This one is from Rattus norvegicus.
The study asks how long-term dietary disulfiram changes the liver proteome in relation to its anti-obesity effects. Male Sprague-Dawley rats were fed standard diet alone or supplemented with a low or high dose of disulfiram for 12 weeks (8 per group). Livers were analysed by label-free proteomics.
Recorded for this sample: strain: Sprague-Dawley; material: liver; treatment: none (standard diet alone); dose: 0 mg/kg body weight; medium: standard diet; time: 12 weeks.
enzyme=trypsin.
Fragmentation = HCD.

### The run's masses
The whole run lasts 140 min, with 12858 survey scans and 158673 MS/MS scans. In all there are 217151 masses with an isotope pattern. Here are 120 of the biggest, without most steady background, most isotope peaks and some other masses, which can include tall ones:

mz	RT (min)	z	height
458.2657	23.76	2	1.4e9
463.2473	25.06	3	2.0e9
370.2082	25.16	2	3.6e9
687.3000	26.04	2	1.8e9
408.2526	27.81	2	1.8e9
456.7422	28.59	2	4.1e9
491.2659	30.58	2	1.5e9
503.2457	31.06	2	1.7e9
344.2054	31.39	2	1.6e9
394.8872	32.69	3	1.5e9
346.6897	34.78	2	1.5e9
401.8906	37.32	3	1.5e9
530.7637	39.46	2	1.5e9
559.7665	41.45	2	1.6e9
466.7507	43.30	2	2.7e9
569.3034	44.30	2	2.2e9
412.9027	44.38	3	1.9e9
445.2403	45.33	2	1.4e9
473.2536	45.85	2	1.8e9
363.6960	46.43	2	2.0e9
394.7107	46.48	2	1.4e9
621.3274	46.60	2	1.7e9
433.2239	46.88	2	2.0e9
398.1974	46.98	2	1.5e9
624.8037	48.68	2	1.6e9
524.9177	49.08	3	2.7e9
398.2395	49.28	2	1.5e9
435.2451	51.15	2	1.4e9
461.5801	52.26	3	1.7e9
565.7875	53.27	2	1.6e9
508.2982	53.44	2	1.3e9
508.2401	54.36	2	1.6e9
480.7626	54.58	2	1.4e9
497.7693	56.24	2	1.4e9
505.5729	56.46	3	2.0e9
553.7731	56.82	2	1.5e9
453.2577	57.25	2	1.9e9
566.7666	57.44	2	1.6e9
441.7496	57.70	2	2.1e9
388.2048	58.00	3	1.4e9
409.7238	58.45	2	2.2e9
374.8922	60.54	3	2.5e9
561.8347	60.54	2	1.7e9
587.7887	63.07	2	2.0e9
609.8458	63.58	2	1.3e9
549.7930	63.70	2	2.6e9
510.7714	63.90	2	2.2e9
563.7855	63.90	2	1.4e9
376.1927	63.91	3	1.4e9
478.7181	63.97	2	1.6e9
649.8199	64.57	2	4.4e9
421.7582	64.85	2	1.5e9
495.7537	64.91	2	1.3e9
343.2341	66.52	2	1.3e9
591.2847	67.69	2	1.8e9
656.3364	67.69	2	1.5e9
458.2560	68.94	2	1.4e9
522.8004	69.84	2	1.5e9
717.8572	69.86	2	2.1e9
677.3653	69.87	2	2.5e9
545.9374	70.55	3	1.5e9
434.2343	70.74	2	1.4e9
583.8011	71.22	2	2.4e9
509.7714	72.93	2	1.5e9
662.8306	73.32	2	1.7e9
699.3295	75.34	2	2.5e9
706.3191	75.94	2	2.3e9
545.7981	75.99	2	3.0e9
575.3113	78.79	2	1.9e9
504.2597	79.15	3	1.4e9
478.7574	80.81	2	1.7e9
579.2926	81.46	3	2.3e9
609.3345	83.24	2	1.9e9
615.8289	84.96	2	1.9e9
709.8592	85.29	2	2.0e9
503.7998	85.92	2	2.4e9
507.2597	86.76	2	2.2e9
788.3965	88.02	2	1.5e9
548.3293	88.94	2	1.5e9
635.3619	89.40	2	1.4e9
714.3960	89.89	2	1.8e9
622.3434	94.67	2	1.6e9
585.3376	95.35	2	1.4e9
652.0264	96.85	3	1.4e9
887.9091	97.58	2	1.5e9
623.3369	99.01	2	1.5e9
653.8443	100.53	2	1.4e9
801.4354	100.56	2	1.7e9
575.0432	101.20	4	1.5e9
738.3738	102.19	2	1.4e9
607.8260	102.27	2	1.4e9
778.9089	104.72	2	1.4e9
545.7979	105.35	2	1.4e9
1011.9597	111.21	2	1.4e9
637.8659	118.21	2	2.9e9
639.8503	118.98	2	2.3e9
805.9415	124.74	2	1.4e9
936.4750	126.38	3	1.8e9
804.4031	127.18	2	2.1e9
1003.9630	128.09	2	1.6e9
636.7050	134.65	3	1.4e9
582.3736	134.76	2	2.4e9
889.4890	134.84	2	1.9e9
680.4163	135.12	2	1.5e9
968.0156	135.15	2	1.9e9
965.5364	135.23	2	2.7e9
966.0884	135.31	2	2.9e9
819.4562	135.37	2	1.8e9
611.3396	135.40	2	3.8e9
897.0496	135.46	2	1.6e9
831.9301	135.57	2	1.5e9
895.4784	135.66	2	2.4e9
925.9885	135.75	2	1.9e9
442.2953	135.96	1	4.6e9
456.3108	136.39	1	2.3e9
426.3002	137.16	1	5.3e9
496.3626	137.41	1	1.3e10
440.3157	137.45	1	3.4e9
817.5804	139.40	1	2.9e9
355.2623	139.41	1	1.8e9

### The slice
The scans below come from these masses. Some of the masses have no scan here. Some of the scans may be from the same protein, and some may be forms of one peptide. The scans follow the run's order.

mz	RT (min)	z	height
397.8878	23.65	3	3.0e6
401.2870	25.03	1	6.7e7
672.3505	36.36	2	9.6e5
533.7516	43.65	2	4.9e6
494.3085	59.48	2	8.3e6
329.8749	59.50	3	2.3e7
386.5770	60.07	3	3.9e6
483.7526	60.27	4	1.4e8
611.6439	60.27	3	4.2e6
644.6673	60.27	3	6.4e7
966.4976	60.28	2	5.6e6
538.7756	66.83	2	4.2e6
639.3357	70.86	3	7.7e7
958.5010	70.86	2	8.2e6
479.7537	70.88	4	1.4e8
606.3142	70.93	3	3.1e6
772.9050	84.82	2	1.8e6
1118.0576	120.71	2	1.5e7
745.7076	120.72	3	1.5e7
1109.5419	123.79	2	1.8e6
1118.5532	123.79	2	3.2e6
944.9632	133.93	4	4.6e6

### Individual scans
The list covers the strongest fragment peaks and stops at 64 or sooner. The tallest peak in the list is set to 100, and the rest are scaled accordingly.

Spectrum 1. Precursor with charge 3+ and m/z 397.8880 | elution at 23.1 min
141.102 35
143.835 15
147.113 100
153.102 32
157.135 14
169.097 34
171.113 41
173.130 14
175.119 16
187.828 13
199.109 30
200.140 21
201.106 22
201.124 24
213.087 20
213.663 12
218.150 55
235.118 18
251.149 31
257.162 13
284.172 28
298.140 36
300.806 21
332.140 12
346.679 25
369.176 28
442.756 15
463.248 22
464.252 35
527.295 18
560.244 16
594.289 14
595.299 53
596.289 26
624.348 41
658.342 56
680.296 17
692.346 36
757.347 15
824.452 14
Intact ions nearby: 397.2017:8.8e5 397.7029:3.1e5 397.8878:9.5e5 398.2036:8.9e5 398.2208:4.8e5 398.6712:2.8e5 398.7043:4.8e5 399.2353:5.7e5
Peak labels: none
Shortlist: unknown

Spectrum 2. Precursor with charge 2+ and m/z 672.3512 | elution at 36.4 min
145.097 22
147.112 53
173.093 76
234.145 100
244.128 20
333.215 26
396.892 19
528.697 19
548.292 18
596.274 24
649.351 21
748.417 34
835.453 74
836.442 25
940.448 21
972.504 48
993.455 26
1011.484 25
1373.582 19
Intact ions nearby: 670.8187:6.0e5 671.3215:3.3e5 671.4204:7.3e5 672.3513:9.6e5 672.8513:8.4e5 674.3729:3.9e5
Peak labels:
| m/z | ion |
|---|---|
| 147.112 | y1 +K |
| 234.145 | y2 +S |
| 333.215 | y3 +V |
| 649.351 | y7 |
| 748.417 | y8 +V |
| 835.453 | y9 +S |
| 972.504 | y10 +H |
| 173.093 | b2 +TA |
| 244.128 | b3 +A |
| 596.274 | b6 +QHS |
| 940.448 | b10 |
| 1011.484 | b11 +A |
| 145.097 | a2 |
Shortlist:
1. TAAQHSVTGSAVSK | almost certain

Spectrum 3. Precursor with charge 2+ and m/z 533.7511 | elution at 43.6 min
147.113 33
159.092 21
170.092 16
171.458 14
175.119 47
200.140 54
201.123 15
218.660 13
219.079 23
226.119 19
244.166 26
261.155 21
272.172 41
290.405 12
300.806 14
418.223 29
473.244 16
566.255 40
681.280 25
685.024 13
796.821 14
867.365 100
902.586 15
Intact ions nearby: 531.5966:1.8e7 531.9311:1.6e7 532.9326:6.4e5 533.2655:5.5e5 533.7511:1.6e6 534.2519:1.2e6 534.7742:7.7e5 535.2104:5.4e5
Peak labels: none
Shortlist: not identified

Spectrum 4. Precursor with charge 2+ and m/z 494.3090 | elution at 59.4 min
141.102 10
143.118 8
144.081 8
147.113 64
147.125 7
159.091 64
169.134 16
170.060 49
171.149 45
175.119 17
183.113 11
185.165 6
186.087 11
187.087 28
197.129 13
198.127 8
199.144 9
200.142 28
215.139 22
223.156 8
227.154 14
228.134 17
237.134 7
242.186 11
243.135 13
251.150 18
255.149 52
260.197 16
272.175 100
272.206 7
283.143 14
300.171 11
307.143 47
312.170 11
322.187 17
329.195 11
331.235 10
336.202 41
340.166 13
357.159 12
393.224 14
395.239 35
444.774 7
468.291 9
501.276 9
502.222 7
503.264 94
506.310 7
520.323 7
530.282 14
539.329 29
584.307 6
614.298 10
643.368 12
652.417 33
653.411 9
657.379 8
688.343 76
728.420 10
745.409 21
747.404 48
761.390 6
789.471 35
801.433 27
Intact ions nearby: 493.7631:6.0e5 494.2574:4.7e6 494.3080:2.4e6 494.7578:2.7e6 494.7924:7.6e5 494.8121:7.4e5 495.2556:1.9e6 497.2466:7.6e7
Peak labels:
| m/z | ion |
|---|---|
| 147.113 | y1 +K |
| 260.197 | y2 +L |
| 331.235 | y3 +A |
| 468.291 | y4 +H |
| 539.329 | y5 +A |
| 652.417 | y6 +L |
| 789.471 | y7 +H |
| 395.239 | y7^2 |
| 444.774 | y8^2 +V |
| 199.144 | b2 +VV |
| 336.202 | b3 +H |
| 520.323 | b5 +LA |
| 657.379 | b6 +H |
| 329.195 | b6^2 |
| 728.420 | b7 +A |
| 242.186 | y2-H2O |
| 171.149 | a2 |
| 322.187 | int HLA |
| 393.224 | int LAHA |
Shortlist:
1. VVHLAHALK | almost certain

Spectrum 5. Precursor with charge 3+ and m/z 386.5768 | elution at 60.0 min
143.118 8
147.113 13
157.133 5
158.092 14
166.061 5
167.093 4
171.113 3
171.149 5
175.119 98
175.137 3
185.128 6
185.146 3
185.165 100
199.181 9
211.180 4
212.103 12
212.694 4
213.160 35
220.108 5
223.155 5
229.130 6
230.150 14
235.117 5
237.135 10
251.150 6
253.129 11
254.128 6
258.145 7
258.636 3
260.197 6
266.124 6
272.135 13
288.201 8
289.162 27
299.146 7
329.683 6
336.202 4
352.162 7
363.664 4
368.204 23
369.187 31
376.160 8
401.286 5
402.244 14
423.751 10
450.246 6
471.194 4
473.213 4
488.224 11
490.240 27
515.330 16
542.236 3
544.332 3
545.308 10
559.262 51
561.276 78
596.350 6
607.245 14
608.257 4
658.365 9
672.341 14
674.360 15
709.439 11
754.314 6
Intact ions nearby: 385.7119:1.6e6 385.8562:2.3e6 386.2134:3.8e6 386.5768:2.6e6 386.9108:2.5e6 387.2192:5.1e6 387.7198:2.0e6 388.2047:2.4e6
Against scan 4, this peptide measures about 170.11 Da heavier. The peaks in common include scan 4's y1 and y2. Moved by the same mass: that scan's y5 to 709.439 (y6 here).
Peak labels:
| m/z | ion |
|---|---|
| 147.113 | y1 +K |
| 260.197 | y2 +L |
| 596.350 | y5 +AH(+57.02)A |
| 709.439 | y6 +L |
| 423.751 | y7^2 +H |
| 213.160 | b2 +IV |
| 185.165 | a2 |
| 336.202 | int VVH |
| 450.246 | int LAH(+57.02)A |
Shortlist:
1. IVVHLAH(+57.02)ALK | more likely than not

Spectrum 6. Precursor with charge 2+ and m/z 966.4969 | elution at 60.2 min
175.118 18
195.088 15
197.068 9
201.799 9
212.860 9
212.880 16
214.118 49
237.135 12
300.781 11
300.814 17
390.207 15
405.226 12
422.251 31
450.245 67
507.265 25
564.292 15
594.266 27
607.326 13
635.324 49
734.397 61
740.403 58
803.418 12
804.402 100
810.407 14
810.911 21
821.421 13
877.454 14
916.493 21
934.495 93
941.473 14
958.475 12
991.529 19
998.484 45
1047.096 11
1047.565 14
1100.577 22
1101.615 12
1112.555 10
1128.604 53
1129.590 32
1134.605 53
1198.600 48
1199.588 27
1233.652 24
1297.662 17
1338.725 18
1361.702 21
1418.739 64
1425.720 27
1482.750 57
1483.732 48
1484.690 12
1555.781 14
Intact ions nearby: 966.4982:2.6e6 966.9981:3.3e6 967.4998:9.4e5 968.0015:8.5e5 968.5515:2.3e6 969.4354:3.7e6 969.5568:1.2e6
Peak labels:
| m/z | ion |
|---|---|
| 175.118 | y1 +R |
| 390.207 | y4 +SGA |
| 594.266 | y6 +GM(+15.99) |
| 804.402 | y8 +PI |
| 941.473 | y9 +H |
| 998.484 | y10 +G |
| 1198.600 | y12 +SL |
| 1297.662 | y13 +V |
| 1425.720 | y15 +GA |
| 1482.750 | y16 +G |
| 810.407 | y17^2 +H |
| 214.118 | b2 +VN |
| 450.245 | b4 +VH |
| 507.265 | b5 +G |
| 564.292 | b6 +G |
| 635.324 | b7 +A |
| 734.397 | b8 +V |
| 821.421 | b9 +S |
| 934.495 | b10 +L |
| 991.529 | b11 +G |
| 1128.604 | b12 +H |
| 1338.725 | b14 +PI |
| 740.403 | y8-CH4SO |
| 1047.565 | y11-CH4SO |
| 1134.605 | y12-CH4SO |
| 1418.739 | y16-CH4SO |
| 803.418 | b9-H2O |
| 916.493 | b10-H2O |
| 422.251 | a4 |
| 607.326 | a7 |
| 195.088 | int HG |
| 237.135 | int VH |
| 405.226 | int LGHP |
| 810.911 | y17^2 M+1 |
Shortlist:
1. VNVHGGAVSLGHPIGM(+15.99)SGAR | almost certain

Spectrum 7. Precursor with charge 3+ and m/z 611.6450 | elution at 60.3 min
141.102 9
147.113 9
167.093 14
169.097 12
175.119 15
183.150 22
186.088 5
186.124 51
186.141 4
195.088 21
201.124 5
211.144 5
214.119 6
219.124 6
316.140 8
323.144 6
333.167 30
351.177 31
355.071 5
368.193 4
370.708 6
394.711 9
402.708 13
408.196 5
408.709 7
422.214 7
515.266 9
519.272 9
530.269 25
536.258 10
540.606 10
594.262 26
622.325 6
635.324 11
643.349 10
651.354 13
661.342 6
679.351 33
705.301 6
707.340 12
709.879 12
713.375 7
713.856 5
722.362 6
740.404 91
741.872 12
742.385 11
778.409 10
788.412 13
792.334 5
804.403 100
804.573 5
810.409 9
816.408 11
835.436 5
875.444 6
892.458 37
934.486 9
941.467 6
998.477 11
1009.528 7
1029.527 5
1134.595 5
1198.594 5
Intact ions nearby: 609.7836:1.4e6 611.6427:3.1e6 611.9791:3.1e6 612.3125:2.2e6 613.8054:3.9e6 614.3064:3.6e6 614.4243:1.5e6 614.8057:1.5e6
Against scan 6, this peptide measures about 99.07 Da lighter. The two peak together, so the shorter may have broken off the longer in the ion source. Shared peaks include that scan's y1, y6, y8, y9, y10, y12 and y17^2. Shifted by that mass: that scan's b4 to 351.177 (b3 here), b5 to 408.196 (b4 here), b7 to 536.258 (b6 here), b8 to 635.324 (b7 here), b9 to 722.362 (b8 here).
Peak labels:
| m/z | ion |
|---|---|
| 175.119 | y1 +R |
| 594.262 | y6 |
| 707.340 | y7 +I |
| 804.403 | y8 +P |
| 402.708 | y8^2 |
| 941.467 | y9 +H |
| 998.477 | y10 +G |
| 1198.594 | y12 +SL |
| 713.375 | y15^2 +GAV |
| 741.872 | y16^2 +G |
| 810.409 | y17^2 +H |
| 540.606 | y17^3 |
| 214.119 | b2 +NV |
| 351.177 | b3 +H |
| 408.196 | b4 +G |
| 536.258 | b6 +GA |
| 635.324 | b7 +V |
| 722.362 | b8 +S |
| 835.436 | b9 +L |
| 892.458 | b10 +G |
| 1029.527 | b11 +H |
| 515.266 | b11^2 |
| 530.269 | y6-CH4SO |
| 643.349 | y7-CH4SO |
| 740.404 | y8-CH4SO |
| 370.708 | y8-CH4SO^2 |
| 934.486 | y10-CH4SO |
| 1134.595 | y12-CH4SO |
| 709.879 | y16-CH4SO^2 |
| 778.409 | y17-CH4SO^2 |
| 333.167 | b3-H2O |
| 875.444 | b10-NH3 |
| 713.856 | b15-NH3^2 |
| 186.124 | a2 |
| 167.093 | int HG-CO |
| 183.150 | int PI-CO |
| 186.088 | int GGA |
| 195.088 | int HG |
| 201.124 | int SL |
| 211.144 | int PI |
| 323.144 | int HGGA |
Shortlist:
1. NVHGGAVSLGHPIGM(+15.99)SGAR | almost certain

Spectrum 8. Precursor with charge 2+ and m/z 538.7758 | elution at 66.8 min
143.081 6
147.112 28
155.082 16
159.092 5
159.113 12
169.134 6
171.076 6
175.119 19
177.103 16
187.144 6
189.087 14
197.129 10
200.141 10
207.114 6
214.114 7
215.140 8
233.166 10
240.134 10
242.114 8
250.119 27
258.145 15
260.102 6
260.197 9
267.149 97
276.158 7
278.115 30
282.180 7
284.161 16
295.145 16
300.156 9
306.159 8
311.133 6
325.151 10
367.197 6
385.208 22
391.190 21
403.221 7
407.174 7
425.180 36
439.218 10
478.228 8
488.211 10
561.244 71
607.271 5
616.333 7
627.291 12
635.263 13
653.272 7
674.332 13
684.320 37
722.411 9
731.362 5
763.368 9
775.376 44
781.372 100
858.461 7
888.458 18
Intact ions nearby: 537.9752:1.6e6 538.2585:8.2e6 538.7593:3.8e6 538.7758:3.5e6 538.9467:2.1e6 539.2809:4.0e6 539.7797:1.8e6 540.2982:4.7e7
Peak labels:
| m/z | ion |
|---|---|
| 175.119 | y1 +R |
| 561.244 | y4 +PC(+57.02)E |
| 674.332 | y5 +I |
| 775.376 | y6 +T |
| 888.458 | y7 +I |
| 189.087 | b2 +ST |
| 403.221 | b4 +IT |
| 171.076 | b2-H2O |
| 284.161 | b3-H2O |
| 385.208 | b4-H2O |
Shortlist:
1. STITIPC(+57.02)ER | almost certain

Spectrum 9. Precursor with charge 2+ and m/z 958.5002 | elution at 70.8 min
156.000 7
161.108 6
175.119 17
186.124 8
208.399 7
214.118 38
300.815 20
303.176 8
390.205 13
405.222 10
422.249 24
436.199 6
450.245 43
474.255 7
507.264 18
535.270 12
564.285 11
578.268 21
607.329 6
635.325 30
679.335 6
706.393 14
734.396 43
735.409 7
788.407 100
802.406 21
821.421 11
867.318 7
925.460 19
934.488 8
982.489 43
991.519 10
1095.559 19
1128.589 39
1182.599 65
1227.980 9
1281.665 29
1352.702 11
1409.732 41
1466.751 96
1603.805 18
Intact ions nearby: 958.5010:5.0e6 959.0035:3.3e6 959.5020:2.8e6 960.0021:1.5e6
Relative to scan 6, this peptide measures about 15.99 Da lighter. Shared peaks include scan 6's b6, b7, b8, b9, b11, b12, y1 and y4. Moved by the same mass: scan 6's y6 to 578.268, y8 to 788.407, y9 to 925.460, y10 to 982.489, y12 to 1182.599.
Peak labels:
| m/z | ion |
|---|---|
| 175.119 | y1 +R |
| 303.176 | y3 +GA |
| 390.205 | y4 +S |
| 578.268 | y6 +GM |
| 788.407 | y8 +PI |
| 925.460 | y9 +H |
| 982.489 | y10 +G |
| 1095.559 | y11 +L |
| 1182.599 | y12 +S |
| 1281.665 | y13 +V |
| 1352.702 | y14 +A |
| 1409.732 | y15 +G |
| 1466.751 | y16 +G |
| 1603.805 | y17 +H |
| 802.406 | y17^2 |
| 214.118 | b2 +VN |
| 450.245 | b4 +VH |
| 507.264 | b5 +G |
| 564.285 | b6 +G |
| 635.325 | b7 +A |
| 734.396 | b8 +V |
| 821.421 | b9 +S |
| 991.519 | b11 +LG |
| 1128.589 | b12 +H |
| 186.124 | a2 |
| 422.249 | a4 |
| 607.329 | a7 |
| 706.393 | a8 |
| 405.222 | int LGHP |
Shortlist:
1. VNVHGGAVSLGHPIGMSGAR | almost certain

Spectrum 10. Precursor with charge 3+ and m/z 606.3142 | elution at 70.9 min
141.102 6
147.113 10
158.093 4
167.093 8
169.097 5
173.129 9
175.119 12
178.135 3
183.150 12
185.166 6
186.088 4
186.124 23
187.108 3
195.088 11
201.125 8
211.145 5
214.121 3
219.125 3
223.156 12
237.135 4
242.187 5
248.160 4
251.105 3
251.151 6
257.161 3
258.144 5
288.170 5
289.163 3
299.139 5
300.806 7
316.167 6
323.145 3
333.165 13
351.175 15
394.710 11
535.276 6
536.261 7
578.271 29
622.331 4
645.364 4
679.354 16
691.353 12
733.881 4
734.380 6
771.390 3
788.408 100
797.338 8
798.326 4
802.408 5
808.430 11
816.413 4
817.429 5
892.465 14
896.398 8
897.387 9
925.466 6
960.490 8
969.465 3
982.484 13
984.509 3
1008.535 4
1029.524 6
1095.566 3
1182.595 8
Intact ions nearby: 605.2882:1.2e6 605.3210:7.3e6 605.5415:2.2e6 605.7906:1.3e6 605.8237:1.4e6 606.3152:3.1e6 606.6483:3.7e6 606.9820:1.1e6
Compared with scan 7, the neutral mass is about 15.99 Da lighter. Recurring here: scan 7's b2, b3, b6, b10, b11 and y1. Shifted by that mass, divided by the ion's charge: that scan's y6 to 578.271, y7 to 691.353, y8 to 788.408, y8^2 to 394.710, y9 to 925.466.
Peak labels:
| m/z | ion |
|---|---|
| 175.119 | y1 +R |
| 578.271 | y6 |
| 691.353 | y7 +I |
| 788.408 | y8 +P |
| 394.710 | y8^2 |
| 925.466 | y9 +H |
| 982.484 | y10 +G |
| 1095.566 | y11 +L |
| 1182.595 | y12 +S |
| 733.881 | y16^2 |
| 802.408 | y17^2 +H |
| 535.276 | y17^3 |
| 214.121 | b2 +NV |
| 351.175 | b3 +H |
| 536.261 | b6 +GGA |
| 892.465 | b10 |
| 1029.524 | b11 +H |
| 158.093 | y1-NH3 |
| 771.390 | y8-NH3 |
| 333.165 | b3-H2O |
| 817.429 | b9-H2O |
| 186.124 | a2 |
| 167.093 | int HG-CO |
| 169.097 | int VS-H2O |
| 173.129 | int SL-CO |
| 183.150 | int PI-CO |
| 186.088 | int GGA |
| 187.108 | int VS |
| 195.088 | int HG |
| 201.125 | int SL |
| 211.145 | int PI |
| 237.135 | int VH |
| 258.144 | int AVS |
| 323.145 | int HGGA |
| 734.380 | y16^2 M+1 |
Shortlist:
1. NVHGGAVSLGHPIGMSGAR | almost certain

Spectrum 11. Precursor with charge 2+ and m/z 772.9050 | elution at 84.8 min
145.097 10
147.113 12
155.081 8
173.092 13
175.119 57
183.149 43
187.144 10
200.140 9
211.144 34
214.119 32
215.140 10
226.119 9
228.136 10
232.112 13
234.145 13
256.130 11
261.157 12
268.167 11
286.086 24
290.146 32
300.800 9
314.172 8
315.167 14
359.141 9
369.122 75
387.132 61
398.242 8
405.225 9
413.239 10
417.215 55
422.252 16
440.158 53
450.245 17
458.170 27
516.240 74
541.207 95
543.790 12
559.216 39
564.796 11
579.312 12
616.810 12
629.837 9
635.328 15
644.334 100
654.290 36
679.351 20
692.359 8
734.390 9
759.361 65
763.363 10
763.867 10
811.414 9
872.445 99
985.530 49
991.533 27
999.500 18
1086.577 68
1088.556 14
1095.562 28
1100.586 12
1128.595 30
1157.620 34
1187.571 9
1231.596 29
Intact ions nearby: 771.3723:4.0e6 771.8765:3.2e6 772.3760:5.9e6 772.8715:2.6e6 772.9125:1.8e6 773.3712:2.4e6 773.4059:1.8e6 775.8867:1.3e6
Compared with scan 9, the neutral mass is about 371.19 Da lighter. Recurring here: that scan's b2, b4, b7, b8, b11 and b12. Shifted by that mass, divided by the ion's charge: that scan's y8 to 417.215 (y4 here), y12 to 811.414 (y8 here), y16 to 1095.562 (y12 here), y17^2 to 616.810 (y13^2 here).
Peak labels:
| m/z | ion |
|---|---|
| 417.215 | y4 |
| 811.414 | y8 |
| 1095.562 | y12 |
| 616.810 | y13^2 +H |
| 214.119 | b2 +VN |
| 450.245 | b4 +VH |
| 635.328 | b7 +GGA |
| 734.390 | b8 +V |
| 991.533 | b11 +SLG |
| 1128.595 | b12 +H |
| 564.796 | b12^2 |
| 422.252 | a4 |
Shortlist:
1. VNVHGGAVSLGHPIGM | highly likely

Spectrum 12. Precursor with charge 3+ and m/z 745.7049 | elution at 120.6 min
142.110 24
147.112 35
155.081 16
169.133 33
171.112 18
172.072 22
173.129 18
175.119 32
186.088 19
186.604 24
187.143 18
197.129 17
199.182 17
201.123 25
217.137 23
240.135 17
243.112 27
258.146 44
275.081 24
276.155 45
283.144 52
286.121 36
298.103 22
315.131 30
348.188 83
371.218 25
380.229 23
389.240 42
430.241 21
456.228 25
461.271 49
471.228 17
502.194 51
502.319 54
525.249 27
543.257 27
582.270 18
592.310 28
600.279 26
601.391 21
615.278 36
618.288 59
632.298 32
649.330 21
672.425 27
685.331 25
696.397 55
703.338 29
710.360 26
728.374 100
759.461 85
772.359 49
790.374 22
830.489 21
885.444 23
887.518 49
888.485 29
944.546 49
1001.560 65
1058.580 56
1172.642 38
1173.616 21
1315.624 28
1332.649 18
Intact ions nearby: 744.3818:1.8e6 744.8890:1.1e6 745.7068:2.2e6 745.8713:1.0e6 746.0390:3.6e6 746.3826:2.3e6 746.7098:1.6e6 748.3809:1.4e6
Peak labels:
| m/z | ion |
|---|---|
| 147.112 | y1 +K |
| 276.155 | y2 +E |
| 389.240 | y3 +I |
| 502.319 | y4 +L |
| 601.391 | y5 +V |
| 672.425 | y6 +A |
| 759.461 | y7 +S |
| 380.229 | y7^2 |
| 830.489 | y8 +A |
| 887.518 | y9 +G |
| 944.546 | y10 +G |
| 1001.560 | y11 +G |
| 1058.580 | y12 +G |
| 1172.642 | y13 +N |
| 1332.649 | y14 +C(+57.02) |
| 186.088 | b2 +QG |
| 315.131 | b3 +E |
| 632.298 | b6 +FGL |
| 703.338 | b7 +A |
| 790.374 | b8 +S |
| 258.146 | y2-H2O |
| 1315.624 | y14-NH3 |
| 298.103 | b3-NH3 |
| 502.194 | b5-NH3 |
| 615.278 | b6-NH3 |
| 685.331 | b7-H2O |
| 772.359 | b8-H2O |
| 885.444 | b9-H2O |
| 171.112 | int GL |
| 172.072 | int NG |
| 173.129 | int SI-CO |
| 201.123 | int SI |
| 275.081 | int C(+57.02)N |
Shortlist:
1. QGEFGLASIC(+57.02)NGGGGASAVLIEK | almost certain

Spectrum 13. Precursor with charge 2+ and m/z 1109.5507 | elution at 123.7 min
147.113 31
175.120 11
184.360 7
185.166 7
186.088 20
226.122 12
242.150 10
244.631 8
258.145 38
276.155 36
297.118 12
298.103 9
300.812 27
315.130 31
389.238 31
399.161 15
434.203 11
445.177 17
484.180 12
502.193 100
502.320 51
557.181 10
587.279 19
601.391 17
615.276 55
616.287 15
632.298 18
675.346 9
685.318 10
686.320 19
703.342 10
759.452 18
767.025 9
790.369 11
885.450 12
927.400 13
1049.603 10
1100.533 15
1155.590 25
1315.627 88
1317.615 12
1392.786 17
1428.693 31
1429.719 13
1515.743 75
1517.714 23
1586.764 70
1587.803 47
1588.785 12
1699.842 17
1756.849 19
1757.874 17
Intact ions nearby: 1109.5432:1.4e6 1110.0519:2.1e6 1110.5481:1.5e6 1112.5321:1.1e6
Against scan 12, the neutral mass is about 17.01 Da lighter. Shared peaks include that scan's y1, y2, y3, y4, y5 and y7. Shifted by that mass: scan 12's b7 to 686.320.
Peak labels:
| m/z | ion |
|---|---|
| 147.113 | y1 +K |
| 276.155 | y2 +E |
| 389.238 | y3 +I |
| 502.320 | y4 +L |
| 601.391 | y5 +V |
| 759.452 | y7 +SA |
| 298.103 | b3 +(-17.03)-QGE |
| 445.177 | b4 +F |
| 502.193 | b5 +G |
| 615.276 | b6 +L |
| 686.320 | b7 +A |
| 258.145 | y2-H2O |
| 1155.590 | y13-NH3 |
| 1315.627 | y14-NH3 |
| 1515.743 | y16-NH3 |
| 484.180 | b5-H2O |
| 587.279 | a6 |
| 1100.533 | precursor-H2O^2 |
| 186.088 | int GGA |
| 242.150 | int GLA |
Shortlist:
1. (-17.03)-QGEFGLASIC(+57.02)NGGGGASAVLIEK | highly likely

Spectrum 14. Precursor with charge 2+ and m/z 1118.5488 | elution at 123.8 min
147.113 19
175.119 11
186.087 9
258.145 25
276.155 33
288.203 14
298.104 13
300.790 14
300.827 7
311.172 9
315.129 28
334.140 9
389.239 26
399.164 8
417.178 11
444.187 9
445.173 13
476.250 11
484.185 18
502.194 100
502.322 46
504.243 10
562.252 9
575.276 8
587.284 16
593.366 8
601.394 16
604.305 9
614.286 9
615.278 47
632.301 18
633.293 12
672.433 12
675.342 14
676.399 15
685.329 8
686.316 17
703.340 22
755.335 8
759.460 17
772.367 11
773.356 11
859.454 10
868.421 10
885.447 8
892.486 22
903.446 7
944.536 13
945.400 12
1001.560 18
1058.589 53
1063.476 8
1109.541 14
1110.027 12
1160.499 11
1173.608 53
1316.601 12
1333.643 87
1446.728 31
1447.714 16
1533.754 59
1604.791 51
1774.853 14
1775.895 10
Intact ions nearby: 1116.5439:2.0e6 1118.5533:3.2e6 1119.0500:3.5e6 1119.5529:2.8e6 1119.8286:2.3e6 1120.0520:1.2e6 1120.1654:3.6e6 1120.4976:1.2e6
Relative to scan 12, the neutral mass is about 0.99 Da heavier. The peaks in common include scan 12's y3, y4, y5, y6, y7, y10, y11 and y12. Shifted by that mass: that scan's y13 to 1173.608, y14 to 1333.643.
Peak labels:
| m/z | ion |
|---|---|
| 147.113 | y1 +K |
| 276.155 | y2 +E |
| 389.239 | y3 +I |
| 502.322 | y4 +L |
| 601.394 | y5 +V |
| 672.433 | y6 +A |
| 759.460 | y7 +S |
| 944.536 | y10 +GGA |
| 1001.560 | y11 +G |
| 1058.589 | y12 +G |
| 1173.608 | y13 +N(+0.98) |
| 1333.643 | y14 +C(+57.02) |
| 1446.728 | y15 +I |
| 1533.754 | y16 +S |
| 1604.791 | y17 +A |
| 186.087 | b2 +QG |
| 315.129 | b3 +E |
| 632.301 | b6 +FGL |
| 703.340 | b7 +A |
| 258.145 | y2-H2O |
| 298.104 | b3-NH3 |
| 444.187 | b4-H2O |
| 445.173 | b4-NH3 |
| 502.194 | b5-NH3 |
| 614.286 | b6-H2O |
| 615.278 | b6-NH3 |
| 685.329 | b7-H2O |
| 686.316 | b7-NH3 |
| 772.367 | b8-H2O |
| 885.447 | b9-H2O |
| 1160.499 | b11-H2O |
| 604.305 | a6 |
| 675.342 | a7 |
| 1109.541 | precursor-H2O^2 |
| 1110.027 | precursor-NH3^2 |
| 334.140 | int GEF |
Shortlist:
1. QGEFGLASIC(+57.02)N(+0.98)GGGGASAVLIEK | almost certain

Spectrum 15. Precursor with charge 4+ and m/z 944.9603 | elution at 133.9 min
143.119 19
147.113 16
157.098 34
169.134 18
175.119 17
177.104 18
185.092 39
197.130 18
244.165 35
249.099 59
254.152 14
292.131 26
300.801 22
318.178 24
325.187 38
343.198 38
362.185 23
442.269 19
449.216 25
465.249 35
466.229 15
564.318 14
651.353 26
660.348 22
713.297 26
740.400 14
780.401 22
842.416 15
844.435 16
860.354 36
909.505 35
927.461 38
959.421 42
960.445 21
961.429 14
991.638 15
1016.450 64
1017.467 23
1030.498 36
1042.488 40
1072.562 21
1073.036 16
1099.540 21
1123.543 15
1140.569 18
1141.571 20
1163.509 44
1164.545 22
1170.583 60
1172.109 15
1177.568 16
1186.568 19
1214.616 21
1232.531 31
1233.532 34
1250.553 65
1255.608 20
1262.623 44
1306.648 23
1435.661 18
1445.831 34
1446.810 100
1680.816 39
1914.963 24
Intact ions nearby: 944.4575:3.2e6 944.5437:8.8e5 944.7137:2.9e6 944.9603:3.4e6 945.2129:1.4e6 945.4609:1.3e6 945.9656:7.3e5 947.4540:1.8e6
Peak labels:
| m/z | ion |
|---|---|
| 147.113 | y1 +K |
| 318.178 | y3 +GN |
| 465.249 | y4 +F |
| 564.318 | y5 +V |
| 651.353 | y6 +S |
| 780.401 | y7 +E |
| 927.461 | y8 +F |
| 1042.488 | y9 +D |
| 1141.571 | y10 +V |
| 1255.608 | y11 +N |
| 1680.816 | y16 |
| 1914.963 | y18 +PH |
| 1170.583 | y22^2 |
| 1262.623 | y24^2 +PS |
| 713.297 | b6 |
| 860.354 | b7 +F |
| 959.421 | b8 +V |
| 1016.450 | b9 +G |
| 1163.509 | b10 +F |
| 1250.553 | b11 +S |
| 1123.543 | y10-H2O |
| 1232.531 | b11-H2O |
| 157.098 | int VG |
| 169.134 | int PV-CO |
| 185.092 | int SP |
| 197.130 | int PV |
| 292.131 | int GFS |
| 660.348 | int PVTQPH |
| 1233.532 | b11-H2O M+1 |
Shortlist:
1. TPTHEM(+15.99)FVGFSPSPVTQPHPSAGLNVDFESVFGNK isolated at M+3 | highly likely

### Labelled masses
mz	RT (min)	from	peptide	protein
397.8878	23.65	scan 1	not assigned	-
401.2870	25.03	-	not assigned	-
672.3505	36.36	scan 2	TAAQHSVTGSAVSK	Picalm
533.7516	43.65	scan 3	not assigned	-
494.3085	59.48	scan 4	VVHLAHALK	Acat1
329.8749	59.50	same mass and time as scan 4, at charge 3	VVHLAHALK	Acat1
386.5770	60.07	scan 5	IVVHLAH(+57.02)ALK (uncertain)	Acat1, if the peptide is right
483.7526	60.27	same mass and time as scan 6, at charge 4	VNVHGGAVSLGHPIGM(+15.99)SGAR	Acat1
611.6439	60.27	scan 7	NVHGGAVSLGHPIGM(+15.99)SGAR	Acat1
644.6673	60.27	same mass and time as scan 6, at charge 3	VNVHGGAVSLGHPIGM(+15.99)SGAR	Acat1
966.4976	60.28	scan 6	VNVHGGAVSLGHPIGM(+15.99)SGAR	Acat1
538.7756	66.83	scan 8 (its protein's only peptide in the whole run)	STITIPC(+57.02)ER	Ig-like domain-containing protein (A0A8I6A668) (rests on one peptide)
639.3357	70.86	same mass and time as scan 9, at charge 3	VNVHGGAVSLGHPIGMSGAR	Acat1
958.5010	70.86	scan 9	VNVHGGAVSLGHPIGMSGAR	Acat1
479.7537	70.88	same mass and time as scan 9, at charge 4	VNVHGGAVSLGHPIGMSGAR	Acat1
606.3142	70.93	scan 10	NVHGGAVSLGHPIGMSGAR	Acat1
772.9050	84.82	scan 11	VNVHGGAVSLGHPIGM	Acat1
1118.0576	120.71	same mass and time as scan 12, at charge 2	QGEFGLASIC(+57.02)NGGGGASAVLIEK	Acat1
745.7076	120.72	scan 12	QGEFGLASIC(+57.02)NGGGGASAVLIEK	Acat1
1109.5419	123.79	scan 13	(-17.03)-QGEFGLASIC(+57.02)NGGGGASAVLIEK	Acat1
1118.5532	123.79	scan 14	QGEFGLASIC(+57.02)N(+0.98)GGGGASAVLIEK	Acat1
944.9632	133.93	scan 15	TPTHEM(+15.99)FVGFSPSPVTQPHPSAGLNVDFESVFGNK isolated at M+3	Picalm

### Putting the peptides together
- Scans 2 and 15: 2 peptides of Phosphatidylinositol-binding clathrin assembly protein (Picalm, O55012). These scans cover residues 11-24 and 455-489 of its 640 residues.
- Scans 4, 6, 7, 9, 10, 11, 12, 13 and 14: 5 peptides of Acetyl-CoA acetyltransferase, mitochondrial (Acat1, P17764). These scans cover residues 371-390 and 392-423 of its 424 residues. Scan 5 may belong here too.